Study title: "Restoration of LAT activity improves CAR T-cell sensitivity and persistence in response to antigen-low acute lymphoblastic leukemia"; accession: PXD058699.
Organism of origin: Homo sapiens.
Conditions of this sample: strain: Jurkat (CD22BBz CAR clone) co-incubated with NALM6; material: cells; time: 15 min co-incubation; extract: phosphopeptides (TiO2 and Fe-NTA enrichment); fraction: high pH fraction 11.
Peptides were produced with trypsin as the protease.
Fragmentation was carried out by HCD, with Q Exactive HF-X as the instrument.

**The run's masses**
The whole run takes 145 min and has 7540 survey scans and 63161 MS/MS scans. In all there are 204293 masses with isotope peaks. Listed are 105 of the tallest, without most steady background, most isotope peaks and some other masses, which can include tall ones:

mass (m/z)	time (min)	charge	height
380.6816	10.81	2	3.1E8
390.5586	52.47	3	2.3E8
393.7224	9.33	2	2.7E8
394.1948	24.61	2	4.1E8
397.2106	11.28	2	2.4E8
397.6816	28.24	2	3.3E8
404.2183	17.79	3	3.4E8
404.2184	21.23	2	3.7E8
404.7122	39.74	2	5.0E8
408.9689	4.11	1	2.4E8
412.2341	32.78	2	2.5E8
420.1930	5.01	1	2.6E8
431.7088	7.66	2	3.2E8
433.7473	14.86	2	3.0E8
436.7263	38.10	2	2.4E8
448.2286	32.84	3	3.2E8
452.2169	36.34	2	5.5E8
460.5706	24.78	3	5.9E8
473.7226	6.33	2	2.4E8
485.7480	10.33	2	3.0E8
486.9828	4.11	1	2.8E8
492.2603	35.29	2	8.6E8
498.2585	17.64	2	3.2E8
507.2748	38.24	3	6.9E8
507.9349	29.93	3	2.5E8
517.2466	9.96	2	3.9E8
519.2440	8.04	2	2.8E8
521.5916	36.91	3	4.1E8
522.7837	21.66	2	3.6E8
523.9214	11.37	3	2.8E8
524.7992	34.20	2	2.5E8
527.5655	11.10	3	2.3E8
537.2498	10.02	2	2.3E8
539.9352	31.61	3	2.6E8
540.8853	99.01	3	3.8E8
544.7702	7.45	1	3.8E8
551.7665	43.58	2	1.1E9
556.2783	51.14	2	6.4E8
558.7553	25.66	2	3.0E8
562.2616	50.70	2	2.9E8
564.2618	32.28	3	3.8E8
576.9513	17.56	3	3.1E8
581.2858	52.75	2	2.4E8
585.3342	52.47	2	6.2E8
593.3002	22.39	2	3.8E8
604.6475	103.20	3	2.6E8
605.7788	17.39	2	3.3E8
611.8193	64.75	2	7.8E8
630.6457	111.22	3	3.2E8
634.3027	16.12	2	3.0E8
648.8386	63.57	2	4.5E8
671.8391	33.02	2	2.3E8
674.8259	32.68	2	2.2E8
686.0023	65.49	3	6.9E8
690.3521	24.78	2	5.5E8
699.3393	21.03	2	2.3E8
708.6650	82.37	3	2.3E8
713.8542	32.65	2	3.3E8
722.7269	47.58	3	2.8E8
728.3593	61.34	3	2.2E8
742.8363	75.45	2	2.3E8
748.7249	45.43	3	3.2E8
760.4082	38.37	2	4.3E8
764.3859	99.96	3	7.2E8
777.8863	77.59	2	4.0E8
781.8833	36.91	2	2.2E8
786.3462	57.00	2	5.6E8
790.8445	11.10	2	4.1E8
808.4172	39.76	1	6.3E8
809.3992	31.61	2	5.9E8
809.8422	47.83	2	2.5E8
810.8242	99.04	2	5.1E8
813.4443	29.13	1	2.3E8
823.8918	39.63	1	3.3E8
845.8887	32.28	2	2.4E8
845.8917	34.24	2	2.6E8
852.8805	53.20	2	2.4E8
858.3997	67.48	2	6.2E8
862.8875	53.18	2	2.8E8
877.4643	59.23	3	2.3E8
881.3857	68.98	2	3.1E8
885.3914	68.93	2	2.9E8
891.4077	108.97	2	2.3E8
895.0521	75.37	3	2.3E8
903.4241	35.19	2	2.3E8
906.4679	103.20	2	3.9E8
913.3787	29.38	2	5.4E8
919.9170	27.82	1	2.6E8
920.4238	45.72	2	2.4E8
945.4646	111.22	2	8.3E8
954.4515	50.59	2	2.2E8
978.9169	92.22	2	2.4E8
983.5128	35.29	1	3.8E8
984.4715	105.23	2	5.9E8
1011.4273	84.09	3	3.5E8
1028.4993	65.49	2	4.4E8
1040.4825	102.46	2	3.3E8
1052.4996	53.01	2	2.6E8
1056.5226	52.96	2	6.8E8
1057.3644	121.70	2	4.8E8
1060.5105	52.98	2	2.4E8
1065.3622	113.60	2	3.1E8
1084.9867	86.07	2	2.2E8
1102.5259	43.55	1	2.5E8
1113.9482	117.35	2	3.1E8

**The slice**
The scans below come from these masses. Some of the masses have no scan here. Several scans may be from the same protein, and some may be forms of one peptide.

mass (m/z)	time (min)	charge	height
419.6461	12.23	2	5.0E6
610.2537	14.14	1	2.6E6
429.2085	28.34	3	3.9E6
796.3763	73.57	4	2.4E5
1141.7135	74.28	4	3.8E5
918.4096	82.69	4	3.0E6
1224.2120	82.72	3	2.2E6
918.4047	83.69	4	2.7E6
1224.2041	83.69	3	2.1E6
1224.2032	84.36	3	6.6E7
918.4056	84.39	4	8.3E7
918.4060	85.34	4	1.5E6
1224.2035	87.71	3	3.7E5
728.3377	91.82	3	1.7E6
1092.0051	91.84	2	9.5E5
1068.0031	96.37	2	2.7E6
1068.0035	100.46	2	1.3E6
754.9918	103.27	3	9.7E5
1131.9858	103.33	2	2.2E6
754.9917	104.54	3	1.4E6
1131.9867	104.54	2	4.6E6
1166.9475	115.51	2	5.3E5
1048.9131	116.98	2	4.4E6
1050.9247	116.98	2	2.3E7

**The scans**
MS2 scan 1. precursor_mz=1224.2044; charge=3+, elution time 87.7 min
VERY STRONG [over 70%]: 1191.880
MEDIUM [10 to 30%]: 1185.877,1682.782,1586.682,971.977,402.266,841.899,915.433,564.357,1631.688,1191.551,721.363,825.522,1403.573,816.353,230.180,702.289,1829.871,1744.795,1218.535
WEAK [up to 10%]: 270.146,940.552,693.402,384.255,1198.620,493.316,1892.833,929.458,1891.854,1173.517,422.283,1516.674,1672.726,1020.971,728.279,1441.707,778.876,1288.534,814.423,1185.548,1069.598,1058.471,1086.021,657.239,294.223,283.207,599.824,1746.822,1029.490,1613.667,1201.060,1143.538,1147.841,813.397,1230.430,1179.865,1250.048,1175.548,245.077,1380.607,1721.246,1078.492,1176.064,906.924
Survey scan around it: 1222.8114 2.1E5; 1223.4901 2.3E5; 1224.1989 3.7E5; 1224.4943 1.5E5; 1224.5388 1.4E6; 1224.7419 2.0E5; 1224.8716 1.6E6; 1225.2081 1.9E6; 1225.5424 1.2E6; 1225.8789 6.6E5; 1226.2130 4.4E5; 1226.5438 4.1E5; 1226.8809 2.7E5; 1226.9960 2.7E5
Annotated peaks: -
Interpretation: unknown

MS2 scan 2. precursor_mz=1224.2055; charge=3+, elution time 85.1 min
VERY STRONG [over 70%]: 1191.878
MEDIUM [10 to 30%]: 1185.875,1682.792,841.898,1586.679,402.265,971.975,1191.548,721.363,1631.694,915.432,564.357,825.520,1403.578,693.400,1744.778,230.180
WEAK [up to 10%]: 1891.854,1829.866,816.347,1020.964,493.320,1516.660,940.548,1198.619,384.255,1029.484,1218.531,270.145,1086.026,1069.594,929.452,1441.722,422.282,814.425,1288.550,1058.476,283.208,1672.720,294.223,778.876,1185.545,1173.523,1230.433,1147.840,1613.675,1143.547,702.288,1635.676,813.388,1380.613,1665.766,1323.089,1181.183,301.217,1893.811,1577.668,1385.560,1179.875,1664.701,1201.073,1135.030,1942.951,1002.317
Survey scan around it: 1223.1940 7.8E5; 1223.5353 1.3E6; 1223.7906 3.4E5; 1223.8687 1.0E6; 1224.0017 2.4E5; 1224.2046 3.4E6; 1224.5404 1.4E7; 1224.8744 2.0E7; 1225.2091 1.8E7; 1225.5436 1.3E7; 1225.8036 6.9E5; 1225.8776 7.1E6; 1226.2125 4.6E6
Annotated peaks: -
Interpretation: unassigned

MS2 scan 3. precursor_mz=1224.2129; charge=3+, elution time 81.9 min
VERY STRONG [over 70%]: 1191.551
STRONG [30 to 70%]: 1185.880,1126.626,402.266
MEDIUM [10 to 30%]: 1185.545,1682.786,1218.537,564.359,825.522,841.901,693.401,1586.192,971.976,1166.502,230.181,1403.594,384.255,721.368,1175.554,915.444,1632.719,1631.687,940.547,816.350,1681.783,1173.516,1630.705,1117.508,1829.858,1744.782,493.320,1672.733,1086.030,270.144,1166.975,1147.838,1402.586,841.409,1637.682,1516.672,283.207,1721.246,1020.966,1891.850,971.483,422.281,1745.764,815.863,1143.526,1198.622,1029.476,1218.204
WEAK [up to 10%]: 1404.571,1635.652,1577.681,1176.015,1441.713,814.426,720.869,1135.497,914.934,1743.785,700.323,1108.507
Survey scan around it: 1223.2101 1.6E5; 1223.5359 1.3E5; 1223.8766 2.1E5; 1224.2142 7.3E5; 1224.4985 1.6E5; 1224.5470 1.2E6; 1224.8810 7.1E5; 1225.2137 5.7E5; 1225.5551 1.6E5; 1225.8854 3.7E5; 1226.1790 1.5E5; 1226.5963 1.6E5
Annotated peaks: -
Interpretation: unassigned

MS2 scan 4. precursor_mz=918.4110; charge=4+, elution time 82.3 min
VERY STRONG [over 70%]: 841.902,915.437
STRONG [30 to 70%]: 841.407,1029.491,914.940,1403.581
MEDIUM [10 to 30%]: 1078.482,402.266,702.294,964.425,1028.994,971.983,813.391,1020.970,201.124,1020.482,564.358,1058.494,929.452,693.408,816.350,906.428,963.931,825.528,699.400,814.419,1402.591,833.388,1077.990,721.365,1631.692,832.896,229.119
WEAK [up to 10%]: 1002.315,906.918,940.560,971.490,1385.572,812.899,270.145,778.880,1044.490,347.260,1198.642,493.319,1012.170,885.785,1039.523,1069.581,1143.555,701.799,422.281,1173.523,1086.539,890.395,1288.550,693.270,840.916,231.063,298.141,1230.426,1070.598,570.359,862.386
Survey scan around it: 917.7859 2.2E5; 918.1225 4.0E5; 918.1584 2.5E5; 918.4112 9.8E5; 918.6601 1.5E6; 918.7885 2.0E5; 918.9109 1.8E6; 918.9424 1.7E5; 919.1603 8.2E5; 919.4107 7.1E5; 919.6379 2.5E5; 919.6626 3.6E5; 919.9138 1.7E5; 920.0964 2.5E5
Annotated peaks: -
Interpretation: none found

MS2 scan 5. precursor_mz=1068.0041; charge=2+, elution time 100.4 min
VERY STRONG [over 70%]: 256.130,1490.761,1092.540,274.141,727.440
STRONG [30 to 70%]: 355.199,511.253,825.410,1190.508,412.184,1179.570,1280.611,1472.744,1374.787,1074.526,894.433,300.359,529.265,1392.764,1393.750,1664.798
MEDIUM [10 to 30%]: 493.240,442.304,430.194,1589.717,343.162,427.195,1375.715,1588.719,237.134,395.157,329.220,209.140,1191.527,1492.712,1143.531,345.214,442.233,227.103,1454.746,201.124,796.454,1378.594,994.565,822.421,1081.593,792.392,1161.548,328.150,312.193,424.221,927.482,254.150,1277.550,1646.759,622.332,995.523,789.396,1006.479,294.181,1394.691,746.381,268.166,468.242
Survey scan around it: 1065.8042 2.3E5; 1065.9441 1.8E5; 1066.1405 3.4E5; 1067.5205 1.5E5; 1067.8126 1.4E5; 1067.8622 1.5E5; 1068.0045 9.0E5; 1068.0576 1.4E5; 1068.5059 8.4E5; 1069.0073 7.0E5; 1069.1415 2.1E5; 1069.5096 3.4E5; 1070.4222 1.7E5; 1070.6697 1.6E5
Annotated peaks:
- 427.195: y3
- 825.410: y7
- 1190.508: y10
- 1277.550: y11
- 1378.594: y12
- 1588.719: y14
- 274.141: b3
- 329.220: y3-H3PO4
- 442.304: y4-H3PO4
- 727.440: y7-H3PO4
- 894.433: y8-H3PO4
- 1092.540: y10-H3PO4
- 1179.570: y11-H3PO4
- 1280.611: y12-H3PO4
- 1490.761: y14-H3PO4
- 789.396: y15-H3PO4++
- 1664.798: y16-H3PO4
- 256.130: b3-H2O
- 355.199: b4-H2O
- 442.233: b5-H2O
- 529.265: b6-H2O
- 927.482: b10-H2O
- 201.124: internal TV
- 294.181: internal PLT-H2O
- 312.193: internal PLT
- 1589.717: y14 isotope
Interpretation: TATVSSPLTSPTS[+79.9663]PSTLS[+79.9663]LK (near certain, 98%)
Source protein: Bridging integrator 2 (BIN2, Q9UBW5)

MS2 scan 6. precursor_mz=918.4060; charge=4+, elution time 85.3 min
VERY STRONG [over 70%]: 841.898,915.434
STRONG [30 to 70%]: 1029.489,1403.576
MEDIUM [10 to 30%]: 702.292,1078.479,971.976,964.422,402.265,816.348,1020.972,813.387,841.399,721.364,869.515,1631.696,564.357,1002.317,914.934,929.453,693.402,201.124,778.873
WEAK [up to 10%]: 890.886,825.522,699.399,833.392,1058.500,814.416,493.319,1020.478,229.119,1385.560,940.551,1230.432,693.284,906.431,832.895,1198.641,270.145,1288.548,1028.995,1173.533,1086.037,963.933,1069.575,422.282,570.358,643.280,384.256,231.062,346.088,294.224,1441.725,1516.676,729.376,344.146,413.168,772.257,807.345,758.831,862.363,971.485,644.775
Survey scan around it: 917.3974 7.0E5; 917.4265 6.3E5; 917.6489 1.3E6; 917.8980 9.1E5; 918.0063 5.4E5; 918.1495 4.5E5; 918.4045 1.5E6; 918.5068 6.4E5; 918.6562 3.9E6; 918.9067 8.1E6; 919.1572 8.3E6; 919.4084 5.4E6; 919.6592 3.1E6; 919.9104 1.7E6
Annotated peaks: -
Interpretation: unassigned

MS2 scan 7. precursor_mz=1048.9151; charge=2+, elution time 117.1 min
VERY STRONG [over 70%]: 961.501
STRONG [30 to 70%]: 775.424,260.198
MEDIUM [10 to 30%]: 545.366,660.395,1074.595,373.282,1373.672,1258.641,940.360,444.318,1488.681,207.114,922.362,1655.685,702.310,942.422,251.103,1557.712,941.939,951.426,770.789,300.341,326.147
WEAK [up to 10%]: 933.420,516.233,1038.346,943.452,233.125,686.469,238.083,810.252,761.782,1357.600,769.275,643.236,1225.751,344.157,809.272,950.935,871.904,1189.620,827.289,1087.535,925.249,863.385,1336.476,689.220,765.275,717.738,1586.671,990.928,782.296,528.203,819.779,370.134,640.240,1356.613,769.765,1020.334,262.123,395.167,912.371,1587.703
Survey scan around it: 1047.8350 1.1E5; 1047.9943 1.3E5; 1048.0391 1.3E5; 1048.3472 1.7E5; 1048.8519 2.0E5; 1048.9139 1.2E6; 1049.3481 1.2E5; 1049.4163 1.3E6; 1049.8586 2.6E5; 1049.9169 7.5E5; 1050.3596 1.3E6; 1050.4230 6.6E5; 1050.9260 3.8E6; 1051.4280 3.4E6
Annotated peaks:
- 260.198: y2
- 373.282: y3
- 444.318: y4
- 545.366: y5
- 660.395: y6
- 775.424: y7
- 961.501: y8
- 1074.595: y9
- 1189.620: y10
- 1356.613: y11
- 1586.671: y13
- 344.157: b4
- 1258.641: y11-H3PO4
- 1373.672: y12-H3PO4
- 1488.681: y13-H3PO4
- 1655.685: y14-H3PO4
- 326.147: b4-H2O
- 528.203: b6-H3PO4
- 643.236: b7-H3PO4
- 925.249: b9-H3PO4
- 1038.346: b10-H3PO4
Interpretation: GTGQS[+79.9663]DDS[+79.9663]DIWDDTALIK (very likely, 90%) / GT[+79.9663]GQSDDS[+79.9663]DIWDDTALIK (long shot, 5%)
Positional isomers that this scan does not fully resolve.
Source protein: Survival motor neuron protein (SMN1, Q16637)

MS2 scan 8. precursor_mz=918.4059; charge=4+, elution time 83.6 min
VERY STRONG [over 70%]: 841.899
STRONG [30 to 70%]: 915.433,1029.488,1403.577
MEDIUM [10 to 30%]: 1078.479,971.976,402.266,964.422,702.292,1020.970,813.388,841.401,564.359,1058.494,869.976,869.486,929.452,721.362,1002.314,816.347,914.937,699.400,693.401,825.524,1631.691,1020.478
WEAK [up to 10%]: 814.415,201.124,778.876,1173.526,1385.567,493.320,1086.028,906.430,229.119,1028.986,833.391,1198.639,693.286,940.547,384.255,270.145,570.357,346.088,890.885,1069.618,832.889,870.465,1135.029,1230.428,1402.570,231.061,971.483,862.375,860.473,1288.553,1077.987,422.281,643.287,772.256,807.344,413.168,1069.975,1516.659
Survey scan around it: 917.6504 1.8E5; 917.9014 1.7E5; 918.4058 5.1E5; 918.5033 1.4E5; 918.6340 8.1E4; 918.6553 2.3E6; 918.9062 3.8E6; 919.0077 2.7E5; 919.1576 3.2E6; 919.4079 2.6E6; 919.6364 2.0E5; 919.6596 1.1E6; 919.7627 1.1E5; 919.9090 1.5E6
Annotated peaks: -
Interpretation: no peptide assigned

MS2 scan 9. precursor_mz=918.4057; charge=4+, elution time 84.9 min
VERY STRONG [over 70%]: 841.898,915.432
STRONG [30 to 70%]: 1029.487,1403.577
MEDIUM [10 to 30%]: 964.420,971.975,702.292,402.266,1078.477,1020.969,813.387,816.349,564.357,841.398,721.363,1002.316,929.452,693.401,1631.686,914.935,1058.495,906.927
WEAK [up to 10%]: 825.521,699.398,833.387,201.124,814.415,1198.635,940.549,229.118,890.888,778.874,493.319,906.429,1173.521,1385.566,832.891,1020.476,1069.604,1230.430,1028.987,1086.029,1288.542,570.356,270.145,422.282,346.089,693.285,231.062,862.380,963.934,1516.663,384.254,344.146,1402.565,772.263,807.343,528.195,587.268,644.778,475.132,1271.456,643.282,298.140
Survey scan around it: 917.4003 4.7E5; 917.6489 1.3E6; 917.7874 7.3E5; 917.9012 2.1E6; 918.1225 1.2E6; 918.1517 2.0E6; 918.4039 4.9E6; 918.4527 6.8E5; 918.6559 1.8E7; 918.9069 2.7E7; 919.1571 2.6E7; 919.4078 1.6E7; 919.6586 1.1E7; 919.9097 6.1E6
Annotated peaks: -
Interpretation: no peptide assigned

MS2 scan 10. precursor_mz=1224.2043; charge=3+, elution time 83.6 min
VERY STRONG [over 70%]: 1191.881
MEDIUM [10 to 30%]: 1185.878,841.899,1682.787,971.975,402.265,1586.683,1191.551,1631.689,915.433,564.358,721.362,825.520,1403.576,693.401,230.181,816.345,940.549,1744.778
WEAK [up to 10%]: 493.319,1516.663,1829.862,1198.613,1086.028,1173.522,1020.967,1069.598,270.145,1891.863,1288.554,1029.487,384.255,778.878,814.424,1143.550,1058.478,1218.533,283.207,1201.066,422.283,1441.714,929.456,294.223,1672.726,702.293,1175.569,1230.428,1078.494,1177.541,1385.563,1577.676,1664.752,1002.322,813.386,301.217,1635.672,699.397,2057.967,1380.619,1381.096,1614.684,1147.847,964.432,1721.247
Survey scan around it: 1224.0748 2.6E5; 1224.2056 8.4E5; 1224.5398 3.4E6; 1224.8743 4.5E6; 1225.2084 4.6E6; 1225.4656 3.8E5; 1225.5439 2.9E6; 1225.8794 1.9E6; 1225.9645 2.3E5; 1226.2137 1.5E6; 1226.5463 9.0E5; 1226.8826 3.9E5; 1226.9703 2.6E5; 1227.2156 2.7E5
Annotated peaks: -
Interpretation: no reliable match

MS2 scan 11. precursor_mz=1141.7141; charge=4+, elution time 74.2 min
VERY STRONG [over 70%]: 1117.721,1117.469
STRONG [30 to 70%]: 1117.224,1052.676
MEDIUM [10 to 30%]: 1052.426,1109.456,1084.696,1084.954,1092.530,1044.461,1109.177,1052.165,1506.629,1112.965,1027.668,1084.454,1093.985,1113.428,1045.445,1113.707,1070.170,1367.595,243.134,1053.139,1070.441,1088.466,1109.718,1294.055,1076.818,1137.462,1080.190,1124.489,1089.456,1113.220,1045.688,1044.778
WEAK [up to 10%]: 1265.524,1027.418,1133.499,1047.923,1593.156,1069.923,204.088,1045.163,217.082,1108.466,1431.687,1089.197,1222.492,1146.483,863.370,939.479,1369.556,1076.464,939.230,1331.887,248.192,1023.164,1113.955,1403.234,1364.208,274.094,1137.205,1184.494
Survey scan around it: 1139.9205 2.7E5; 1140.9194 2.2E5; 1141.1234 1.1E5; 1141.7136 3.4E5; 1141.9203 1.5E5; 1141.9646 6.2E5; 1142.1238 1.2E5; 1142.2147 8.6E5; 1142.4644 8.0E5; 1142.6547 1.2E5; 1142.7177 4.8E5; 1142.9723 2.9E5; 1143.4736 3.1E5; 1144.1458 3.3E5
Annotated peaks:
- 217.082: b2
- 1088.466: b19++
- 1294.055: b23++
- 1367.595: b24++
- 1506.629: b26++
- 1222.492: b32+++
- 243.134: y2-H2O
- 1117.224: p-H3PO4++++
- 1137.205: p-H2O++++
- 1137.462: p-NH3++++
- 1117.469: p-H3PO4++++ isotope
- 1117.721: p-H3PO4++++ 2nd isotope
Interpretation: TDEADAEERGPEENYSRPEAPNEFYDGDHDNDKES[+79.9663]DVEI (toss-up, 45%) / TDEADAEERGPEENYSRPEAPNEFY[+79.9663]DGDHDNDKESDVEI (long shot, 10%) / something else (toss-up, 45%)
Positional isomers that this scan does not fully resolve.
Source protein: Histone deacetylase 3 (HDAC3, O15379), if the peptide is right

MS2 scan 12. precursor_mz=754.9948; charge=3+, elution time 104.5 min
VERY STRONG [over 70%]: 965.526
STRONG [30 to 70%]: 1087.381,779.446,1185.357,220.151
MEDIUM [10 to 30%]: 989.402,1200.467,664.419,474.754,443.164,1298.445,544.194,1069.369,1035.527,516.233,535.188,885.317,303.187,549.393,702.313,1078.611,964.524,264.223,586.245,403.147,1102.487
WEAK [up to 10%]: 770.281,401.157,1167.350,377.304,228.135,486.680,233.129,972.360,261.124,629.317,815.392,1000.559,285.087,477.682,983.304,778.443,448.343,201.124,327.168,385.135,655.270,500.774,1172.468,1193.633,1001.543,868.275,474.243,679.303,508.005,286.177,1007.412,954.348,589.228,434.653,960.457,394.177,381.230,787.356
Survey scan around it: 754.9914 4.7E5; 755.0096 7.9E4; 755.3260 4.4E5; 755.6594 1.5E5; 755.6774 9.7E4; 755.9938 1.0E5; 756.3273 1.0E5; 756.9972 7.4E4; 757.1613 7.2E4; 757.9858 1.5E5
Annotated peaks:
- 264.223: y2
- 377.304: y3
- 448.343: y4
- 549.393: y5
- 664.419: y6
- 779.446: y7
- 965.526: y8
- 1078.611: y9
- 1193.633: y10
- 220.151: b2
- 586.245: b5
- 868.275: b7
- 983.304: b8
- 1185.357: b10
- 1298.445: b11
- 474.754: y8-NH3++
- 303.187: b3-H3PO4
- 655.270: b6-H3PO4
- 885.317: b8-H3PO4
- 443.164: b8-H3PO4++
- 972.360: b9-H3PO4
- 486.680: b9-H3PO4++
- 1087.381: b10-H3PO4
- 1167.350: b10-H2O
- 544.194: b10-H3PO4++
- 1200.467: b11-H3PO4
- 286.177: internal TAL
- 403.147: internal DDTA
Interpretation: R[+6.0201]GT[+79.9663]GQS[+79.9663]DDSDIWDDTALIK[+4.0251] (near certain, 99%)
Source protein: Survival motor neuron protein (SMN1, Q16637)

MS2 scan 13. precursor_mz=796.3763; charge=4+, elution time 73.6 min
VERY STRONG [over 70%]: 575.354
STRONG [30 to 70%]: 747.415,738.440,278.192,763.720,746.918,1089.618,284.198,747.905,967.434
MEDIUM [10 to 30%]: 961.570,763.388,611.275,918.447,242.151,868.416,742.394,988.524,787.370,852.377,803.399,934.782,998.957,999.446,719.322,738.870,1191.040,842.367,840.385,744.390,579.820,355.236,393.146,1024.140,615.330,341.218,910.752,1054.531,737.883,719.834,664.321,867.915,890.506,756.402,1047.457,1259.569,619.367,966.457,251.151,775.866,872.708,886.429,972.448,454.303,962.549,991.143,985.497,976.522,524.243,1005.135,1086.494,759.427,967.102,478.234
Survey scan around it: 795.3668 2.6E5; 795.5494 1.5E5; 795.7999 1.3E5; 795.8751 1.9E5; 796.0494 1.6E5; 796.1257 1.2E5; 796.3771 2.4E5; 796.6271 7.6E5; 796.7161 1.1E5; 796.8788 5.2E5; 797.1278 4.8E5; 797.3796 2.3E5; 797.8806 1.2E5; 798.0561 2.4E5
Annotated peaks:
- 575.354: y5
- 852.377: y14++
- 967.434: y16++
- 1047.457: y17++
- 872.708: y22+++
- 967.102: y25+++
- 284.198: b3
- 355.236: b4
- 454.303: b5
- 890.506: b9
- 1089.618: b11
- 803.399: y14-H3PO4++
- 867.915: y15-H3PO4++
- 918.447: y16-H3PO4++
- 1191.040: y21-H3PO4++
- 1259.569: y22-H3PO4++
- 242.151: internal GLA
- 341.218: internal GLAV
- 868.416: y15-H3PO4++ isotope
Interpretation: LGLAVIHGEAQC[+57.0215]TELDM[+15.9949]DDGR[+6.0201]HS[+79.9663]PPMVK[+4.0251] (very likely, 90%)
Source protein: Phosphoribosyl pyrophosphate synthase-associated protein 1 (PRPSAP1, Q14558)

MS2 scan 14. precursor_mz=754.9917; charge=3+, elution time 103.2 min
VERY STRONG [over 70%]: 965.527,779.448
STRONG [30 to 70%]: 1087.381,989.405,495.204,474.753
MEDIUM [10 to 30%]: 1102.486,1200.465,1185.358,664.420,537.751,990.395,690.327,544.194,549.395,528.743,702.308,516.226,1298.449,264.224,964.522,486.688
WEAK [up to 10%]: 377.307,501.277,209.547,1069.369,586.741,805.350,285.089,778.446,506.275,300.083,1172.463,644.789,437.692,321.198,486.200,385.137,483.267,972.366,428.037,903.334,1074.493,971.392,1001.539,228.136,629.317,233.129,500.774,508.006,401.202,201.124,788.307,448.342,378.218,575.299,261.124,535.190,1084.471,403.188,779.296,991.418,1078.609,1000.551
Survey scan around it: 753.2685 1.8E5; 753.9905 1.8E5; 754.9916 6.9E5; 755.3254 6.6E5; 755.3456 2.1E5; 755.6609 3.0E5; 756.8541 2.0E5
The same precursor as scan 12. A modification may sit on another residue here, which would move the fragments between the two sites. Shared peaks include scan 12's y2, y3, y4, y5, y6, y7, y8 and y9.
Annotated peaks:
- 264.224: y2
- 377.307: y3
- 448.342: y4
- 549.395: y5
- 664.420: y6
- 779.448: y7
- 965.527: y8
- 483.267: y8++
- 1078.609: y9
- 321.198: b3
- 378.218: b4
- 506.275: b5
- 788.307: b7
- 903.334: b8
- 1185.358: b10
- 1298.449: b11
- 474.753: y8-NH3++
- 575.299: b6-H3PO4
- 690.327: b7-H3PO4
- 805.350: b8-H3PO4
- 972.366: b9-H3PO4
- 1087.381: b10-H3PO4
- 544.194: b10-H3PO4++
- 1200.465: b11-H3PO4
- 401.202: internal DTAL
Interpretation: R[+6.0201]GTGQS[+79.9663]DDS[+79.9663]DIWDDTALIK[+4.0251] (near certain, 99%)
Source protein: Survival motor neuron protein (SMN1, Q16637)

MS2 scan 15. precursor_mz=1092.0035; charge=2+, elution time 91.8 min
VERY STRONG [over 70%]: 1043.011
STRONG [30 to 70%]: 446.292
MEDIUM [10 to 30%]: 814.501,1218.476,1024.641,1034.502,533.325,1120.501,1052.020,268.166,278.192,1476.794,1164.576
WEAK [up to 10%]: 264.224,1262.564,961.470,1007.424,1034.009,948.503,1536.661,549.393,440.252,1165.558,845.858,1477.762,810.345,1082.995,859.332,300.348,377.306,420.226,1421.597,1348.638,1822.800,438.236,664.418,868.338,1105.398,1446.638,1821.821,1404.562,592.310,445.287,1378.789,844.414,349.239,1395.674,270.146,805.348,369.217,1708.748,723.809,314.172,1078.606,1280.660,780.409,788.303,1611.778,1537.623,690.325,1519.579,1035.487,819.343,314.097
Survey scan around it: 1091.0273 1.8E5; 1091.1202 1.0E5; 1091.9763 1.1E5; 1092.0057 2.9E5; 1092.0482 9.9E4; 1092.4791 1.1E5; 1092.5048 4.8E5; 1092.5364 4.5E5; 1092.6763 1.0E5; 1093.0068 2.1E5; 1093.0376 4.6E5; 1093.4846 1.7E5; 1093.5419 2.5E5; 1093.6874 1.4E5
Against scan 14, this peptide measures about 79.96 Da lighter. The peaks in common include that scan's b7, y2, y3, y5, y6 and y9. Shifted by that mass: scan 14's b10 to 1105.398, b11 to 1218.476.
Annotated peaks:
- 264.224: y2
- 377.306: y3
- 549.393: y5
- 664.418: y6
- 1078.606: y9
- 1280.660: y11
- 1395.674: y12
- 788.303: b7
- 1105.398: b10
- 1218.476: b11
- 1404.562: b12
- 1519.579: b13
- 868.338: b15++
- 948.503: y8-NH3
- 690.325: b7-H3PO4
- 805.348: b8-H3PO4
- 1007.424: b10-H3PO4
- 1120.501: b11-H3PO4
- 1421.597: b13-H3PO4
- 819.343: b15-H3PO4++
- 859.332: b15-H2O++
- 1821.821: b17-H3PO4
- 1043.011: p-H3PO4++
- 1082.995: p-H2O++
Interpretation: R[+6.0201]GTGQS[+79.9663]DDSDIWDDTALIK[+4.0251] (toss-up, 60%) / R[+6.0201]GT[+79.9663]GQSDDSDIWDDTALIK[+4.0251] (toss-up, 40%)
Positional isomers that this scan does not fully resolve.
Source protein: Survival motor neuron protein (SMN1, Q16637)

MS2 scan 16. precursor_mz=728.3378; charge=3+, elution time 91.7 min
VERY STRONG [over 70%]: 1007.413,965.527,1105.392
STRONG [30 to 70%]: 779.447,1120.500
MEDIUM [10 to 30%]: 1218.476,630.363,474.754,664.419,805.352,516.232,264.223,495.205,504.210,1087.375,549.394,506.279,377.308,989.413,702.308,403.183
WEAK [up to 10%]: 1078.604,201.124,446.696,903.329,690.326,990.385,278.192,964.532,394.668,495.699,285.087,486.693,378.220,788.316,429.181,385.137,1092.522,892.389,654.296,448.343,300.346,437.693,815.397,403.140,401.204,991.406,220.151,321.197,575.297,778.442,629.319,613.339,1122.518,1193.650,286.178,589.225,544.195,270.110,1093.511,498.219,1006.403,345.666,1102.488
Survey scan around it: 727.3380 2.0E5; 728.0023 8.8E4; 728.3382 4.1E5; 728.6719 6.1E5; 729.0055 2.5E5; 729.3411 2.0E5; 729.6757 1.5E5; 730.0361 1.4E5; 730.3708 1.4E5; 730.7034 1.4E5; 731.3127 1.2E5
Compared with scan 14, the neutral mass is about 79.96 Da lighter. The peaks in common include scan 14's y2, y3, y4, y5, y6, y7, y8 and y9. Moved by the same mass: that scan's b10 to 1105.392, b11 to 1218.476.
Annotated peaks:
- 264.223: y2
- 377.308: y3
- 448.343: y4
- 549.394: y5
- 664.419: y6
- 779.447: y7
- 965.527: y8
- 1078.604: y9
- 1193.650: y10
- 220.151: b2
- 321.197: b3
- 378.220: b4
- 506.279: b5
- 903.329: b8
- 1105.392: b10
- 1218.476: b11
- 474.754: y8-NH3++
- 575.297: b6-H3PO4
- 690.326: b7-H3PO4
- 345.666: b7-H3PO4++
- 805.352: b8-H3PO4
- 403.183: b8-H3PO4++
- 892.389: b9-H3PO4
- 446.696: b9-H3PO4++
- 1007.413: b10-H3PO4
- 1087.375: b10-H2O
- 504.210: b10-H3PO4++
- 544.195: b10-H2O++
- 1120.500: b11-H3PO4
- 286.178: internal TAL
- 401.204: internal DTAL
Interpretation: R[+6.0201]GTGQS[+79.9663]DDSDIWDDTALIK[+4.0251] (near certain, 99%)
Source protein: Survival motor neuron protein (SMN1, Q16637)

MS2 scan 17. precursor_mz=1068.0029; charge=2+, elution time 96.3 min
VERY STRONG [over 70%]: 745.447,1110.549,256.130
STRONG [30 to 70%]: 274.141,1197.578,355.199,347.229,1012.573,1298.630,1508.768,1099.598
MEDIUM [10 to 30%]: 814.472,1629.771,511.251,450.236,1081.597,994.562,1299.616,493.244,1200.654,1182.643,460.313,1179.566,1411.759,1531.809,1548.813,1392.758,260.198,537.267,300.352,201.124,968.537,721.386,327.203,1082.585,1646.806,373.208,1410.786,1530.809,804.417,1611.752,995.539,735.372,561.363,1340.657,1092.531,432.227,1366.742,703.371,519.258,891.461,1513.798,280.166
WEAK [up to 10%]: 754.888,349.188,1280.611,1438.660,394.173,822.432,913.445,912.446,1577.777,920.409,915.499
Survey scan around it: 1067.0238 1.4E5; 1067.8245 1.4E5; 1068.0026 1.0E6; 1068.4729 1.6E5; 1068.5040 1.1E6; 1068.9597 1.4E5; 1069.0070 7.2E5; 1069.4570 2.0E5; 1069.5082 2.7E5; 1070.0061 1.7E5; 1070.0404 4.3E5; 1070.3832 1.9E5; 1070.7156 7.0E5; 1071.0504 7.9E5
Annotated peaks:
- 260.198: y2
- 347.229: y3
- 460.313: y4
- 561.363: y5
- 745.447: y7
- 912.446: y8
- 1110.549: y10
- 1197.578: y11
- 1298.630: y12
- 1508.768: y14
- 754.888: y14++
- 274.141: b3
- 373.208: b4
- 814.472: y8-H3PO4
- 1012.573: y10-H3PO4
- 1092.531: y10-H2O
- 1099.598: y11-H3PO4
- 1179.566: y11-H2O
- 1200.654: y12-H3PO4
- 1280.611: y12-H2O
- 1410.786: y14-H3PO4
- 1577.777: y15-H3PO4
- 256.130: b3-H2O
- 355.199: b4-H2O
- 920.409: b9-H2O
- 201.124: internal TV
- 913.445: y8 isotope
Interpretation: TATVSS[+79.9663]PLTSPTS[+79.9663]PSTLSLK (very likely, 85%) / TATVS[+79.9663]SPLTSPTS[+79.9663]PSTLSLK (long shot, 15%)
Positional isomers that this scan does not fully resolve.
Source protein: Bridging integrator 2 (BIN2, Q9UBW5)

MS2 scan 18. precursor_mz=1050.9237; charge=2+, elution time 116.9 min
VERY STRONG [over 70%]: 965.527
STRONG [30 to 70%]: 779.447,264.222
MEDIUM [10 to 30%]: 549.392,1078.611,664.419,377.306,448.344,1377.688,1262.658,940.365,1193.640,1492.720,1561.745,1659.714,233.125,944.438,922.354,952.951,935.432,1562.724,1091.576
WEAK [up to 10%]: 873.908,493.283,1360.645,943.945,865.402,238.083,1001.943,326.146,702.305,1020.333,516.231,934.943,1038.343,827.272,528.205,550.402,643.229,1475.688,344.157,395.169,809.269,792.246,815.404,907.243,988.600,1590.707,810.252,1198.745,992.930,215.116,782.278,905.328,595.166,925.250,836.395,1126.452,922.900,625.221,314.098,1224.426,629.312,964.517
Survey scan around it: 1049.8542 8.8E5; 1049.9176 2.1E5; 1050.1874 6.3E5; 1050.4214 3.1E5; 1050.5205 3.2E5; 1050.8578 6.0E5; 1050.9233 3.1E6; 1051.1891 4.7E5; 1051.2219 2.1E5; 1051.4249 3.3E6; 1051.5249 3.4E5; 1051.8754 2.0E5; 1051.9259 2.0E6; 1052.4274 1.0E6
Against scan 7, this peptide measures about 4.02 Da heavier. Recurring here: that scan's b4. Shifted by that mass: scan 7's y2 to 264.222, y3 to 377.306, y4 to 448.344, y5 to 549.392, y6 to 664.419.
Annotated peaks:
- 264.222: y2
- 377.306: y3
- 448.344: y4
- 549.392: y5
- 664.419: y6
- 779.447: y7
- 965.527: y8
- 1078.611: y9
- 1193.640: y10
- 1360.645: y11
- 344.157: b4
- 1262.658: y11-H3PO4
- 1377.688: y12-H3PO4
- 1492.720: y13-H3PO4
- 1659.714: y14-H3PO4
- 922.900: y16-H3PO4++
- 326.146: b4-H2O
- 528.205: b6-H3PO4
- 643.229: b7-H3PO4
- 1038.343: b10-H3PO4
- 1224.426: b11-H3PO4
- 1001.943: p-H3PO4++
Interpretation: GTGQS[+79.9663]DDS[+79.9663]DIWDDTALIK[+4.0251] (very likely, 95%)
Source protein: Survival motor neuron protein (SMN1, Q16637)

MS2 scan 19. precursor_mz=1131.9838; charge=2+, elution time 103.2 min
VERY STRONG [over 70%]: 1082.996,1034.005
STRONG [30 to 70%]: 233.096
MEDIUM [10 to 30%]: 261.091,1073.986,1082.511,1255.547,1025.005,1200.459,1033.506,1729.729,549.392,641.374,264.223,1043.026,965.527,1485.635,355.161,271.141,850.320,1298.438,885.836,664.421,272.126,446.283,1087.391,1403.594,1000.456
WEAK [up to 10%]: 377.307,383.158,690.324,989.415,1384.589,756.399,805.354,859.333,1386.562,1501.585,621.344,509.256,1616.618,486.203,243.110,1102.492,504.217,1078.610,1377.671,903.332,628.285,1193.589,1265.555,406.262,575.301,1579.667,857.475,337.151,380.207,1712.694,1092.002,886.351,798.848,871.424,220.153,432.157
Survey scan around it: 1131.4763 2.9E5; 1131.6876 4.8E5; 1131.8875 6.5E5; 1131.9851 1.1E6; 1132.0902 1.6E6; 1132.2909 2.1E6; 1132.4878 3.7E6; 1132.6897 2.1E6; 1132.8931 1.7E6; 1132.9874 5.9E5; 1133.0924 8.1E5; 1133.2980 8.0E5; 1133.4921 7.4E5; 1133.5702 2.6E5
Same neutral mass as scan 14, at another charge and at about the same time. The peaks in common include that scan's b8, b11, y2, y3, y5, y6, y8 and y9.
Annotated peaks:
- 264.223: y2
- 377.307: y3
- 549.392: y5
- 664.421: y6
- 965.527: y8
- 1078.610: y9
- 220.153: b2
- 903.332: b8
- 1298.438: b11
- 575.301: b6-H3PO4
- 690.324: b7-H3PO4
- 805.354: b8-H3PO4
- 1087.391: b10-H3PO4
- 1200.459: b11-H3PO4
- 1501.585: b13-H3PO4
- 859.333: b15-H3PO4++
- 1082.996: p-H3PO4++
Interpretation: R[+6.0201]GTGQS[+79.9663]DDS[+79.9663]DIWDDTALIK[+4.0251] (likely, 80%) / R[+6.0201]GT[+79.9663]GQSDDS[+79.9663]DIWDDTALIK[+4.0251] (long shot, 20%)
Positional isomers that this scan does not fully resolve.
Source protein: Survival motor neuron protein (SMN1, Q16637)

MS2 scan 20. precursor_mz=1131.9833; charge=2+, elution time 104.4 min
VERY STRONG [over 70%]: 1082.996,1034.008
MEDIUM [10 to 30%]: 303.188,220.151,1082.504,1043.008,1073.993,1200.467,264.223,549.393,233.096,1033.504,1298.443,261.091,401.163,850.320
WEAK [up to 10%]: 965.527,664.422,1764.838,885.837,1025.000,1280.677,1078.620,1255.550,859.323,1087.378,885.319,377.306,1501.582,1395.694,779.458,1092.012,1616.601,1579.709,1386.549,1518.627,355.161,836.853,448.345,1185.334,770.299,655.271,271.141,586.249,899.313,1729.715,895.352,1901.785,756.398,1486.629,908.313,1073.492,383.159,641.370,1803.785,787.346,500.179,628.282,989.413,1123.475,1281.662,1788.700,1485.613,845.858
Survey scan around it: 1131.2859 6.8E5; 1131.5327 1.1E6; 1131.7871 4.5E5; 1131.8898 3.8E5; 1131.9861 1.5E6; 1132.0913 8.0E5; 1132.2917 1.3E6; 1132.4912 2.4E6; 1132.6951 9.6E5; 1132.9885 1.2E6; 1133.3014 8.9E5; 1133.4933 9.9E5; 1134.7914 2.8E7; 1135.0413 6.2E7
The same neutral mass as scan 14, at another charge. A modification may sit on another residue here, which would move the fragments between the two sites. Recurring here: scan 14's y2, y3, y4, y5, y6, y7, y8 and y9.
Annotated peaks:
- 264.223: y2
- 377.306: y3
- 448.345: y4
- 549.393: y5
- 664.422: y6
- 779.458: y7
- 965.527: y8
- 1078.620: y9
- 1280.677: y11
- 1395.694: y12
- 220.151: b2
- 401.163: b3
- 586.249: b5
- 1298.443: b11
- 908.313: b15++
- 1764.838: y16-H3PO4
- 303.188: b3-H3PO4
- 383.159: b3-H2O
- 655.271: b6-H3PO4
- 770.299: b7-H3PO4
- 885.319: b8-H3PO4
- 1087.378: b10-H3PO4
- 1200.467: b11-H3PO4
- 1386.549: b12-H3PO4
- 1501.582: b13-H3PO4
- 1616.601: b14-H3PO4
- 859.323: b15-H3PO4++
- 899.313: b15-H2O++
- 1788.700: b16-H3PO4
- 1901.785: b17-H3PO4
- 1082.996: p-H3PO4++
- 1123.475: p-NH3++
Interpretation: R[+6.0201]GT[+79.9663]GQS[+79.9663]DDSDIWDDTALIK[+4.0251] (near certain, 99%)
Source protein: Survival motor neuron protein (SMN1, Q16637)

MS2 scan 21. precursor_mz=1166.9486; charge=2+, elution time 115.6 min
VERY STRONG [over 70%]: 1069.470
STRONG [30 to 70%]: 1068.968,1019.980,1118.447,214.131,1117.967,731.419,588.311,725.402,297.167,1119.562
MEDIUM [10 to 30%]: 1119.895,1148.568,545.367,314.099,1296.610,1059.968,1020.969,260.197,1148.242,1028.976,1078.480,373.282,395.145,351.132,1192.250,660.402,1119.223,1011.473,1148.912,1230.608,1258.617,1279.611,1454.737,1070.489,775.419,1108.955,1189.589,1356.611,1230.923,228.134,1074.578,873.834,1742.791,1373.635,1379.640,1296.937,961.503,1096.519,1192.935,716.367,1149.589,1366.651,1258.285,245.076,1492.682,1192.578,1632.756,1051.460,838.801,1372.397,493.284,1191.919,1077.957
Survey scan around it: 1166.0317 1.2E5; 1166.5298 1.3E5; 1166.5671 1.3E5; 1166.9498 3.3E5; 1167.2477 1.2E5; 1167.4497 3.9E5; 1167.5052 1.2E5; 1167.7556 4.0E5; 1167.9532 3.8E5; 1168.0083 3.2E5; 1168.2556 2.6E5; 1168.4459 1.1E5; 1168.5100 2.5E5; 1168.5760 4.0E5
Annotated peaks: -
Interpretation: no peptide assigned

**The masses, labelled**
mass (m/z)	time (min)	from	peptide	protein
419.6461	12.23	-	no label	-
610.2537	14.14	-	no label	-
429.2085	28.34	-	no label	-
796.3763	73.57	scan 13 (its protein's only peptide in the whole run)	LGLAVIHGEAQC[+57.0215]TELDM[+15.9949]DDGR[+6.0201]HS[+79.9663]PPMVK[+4.0251]	PRPSAP1 (rests on one peptide)
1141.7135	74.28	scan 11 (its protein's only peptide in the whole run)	TDEADAEERGPEENYSRPEAPNEFYDGDHDNDKES[+79.9663]DVEI (only a guess)	HDAC3, if the peptide is right (rests on one peptide)
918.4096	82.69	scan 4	no label	-
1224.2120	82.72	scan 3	no label	-
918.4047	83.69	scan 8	no label	-
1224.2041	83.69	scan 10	no label	-
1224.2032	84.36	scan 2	no label	-
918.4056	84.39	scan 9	no label	-
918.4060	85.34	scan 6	no label	-
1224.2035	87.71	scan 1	no label	-
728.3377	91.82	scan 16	R[+6.0201]GTGQS[+79.9663]DDSDIWDDTALIK[+4.0251]	SMN1
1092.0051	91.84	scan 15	R[+6.0201]GTGQS[+79.9663]DDSDIWDDTALIK[+4.0251] (site uncertain)	SMN1
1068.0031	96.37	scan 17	TATVSS[+79.9663]PLTSPTS[+79.9663]PSTLSLK (site uncertain)	BIN2
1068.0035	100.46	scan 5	TATVSSPLTSPTS[+79.9663]PSTLS[+79.9663]LK	BIN2
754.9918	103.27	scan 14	R[+6.0201]GTGQS[+79.9663]DDS[+79.9663]DIWDDTALIK[+4.0251]	SMN1
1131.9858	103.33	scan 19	R[+6.0201]GTGQS[+79.9663]DDS[+79.9663]DIWDDTALIK[+4.0251] (site uncertain)	SMN1
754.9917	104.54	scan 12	R[+6.0201]GT[+79.9663]GQS[+79.9663]DDSDIWDDTALIK[+4.0251]	SMN1
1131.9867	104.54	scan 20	R[+6.0201]GT[+79.9663]GQS[+79.9663]DDSDIWDDTALIK[+4.0251]	SMN1
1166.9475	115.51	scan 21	no label	-
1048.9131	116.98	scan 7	GTGQS[+79.9663]DDS[+79.9663]DIWDDTALIK (site uncertain)	SMN1
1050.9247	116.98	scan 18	GTGQS[+79.9663]DDS[+79.9663]DIWDDTALIK[+4.0251]	SMN1

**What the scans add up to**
- Scans 7, 12, 14, 15, 16, 18, 19 and 20: 2 peptides of Survival motor neuron protein (SMN1, Q16637). These scans cover residues 23-41 of its 294 residues.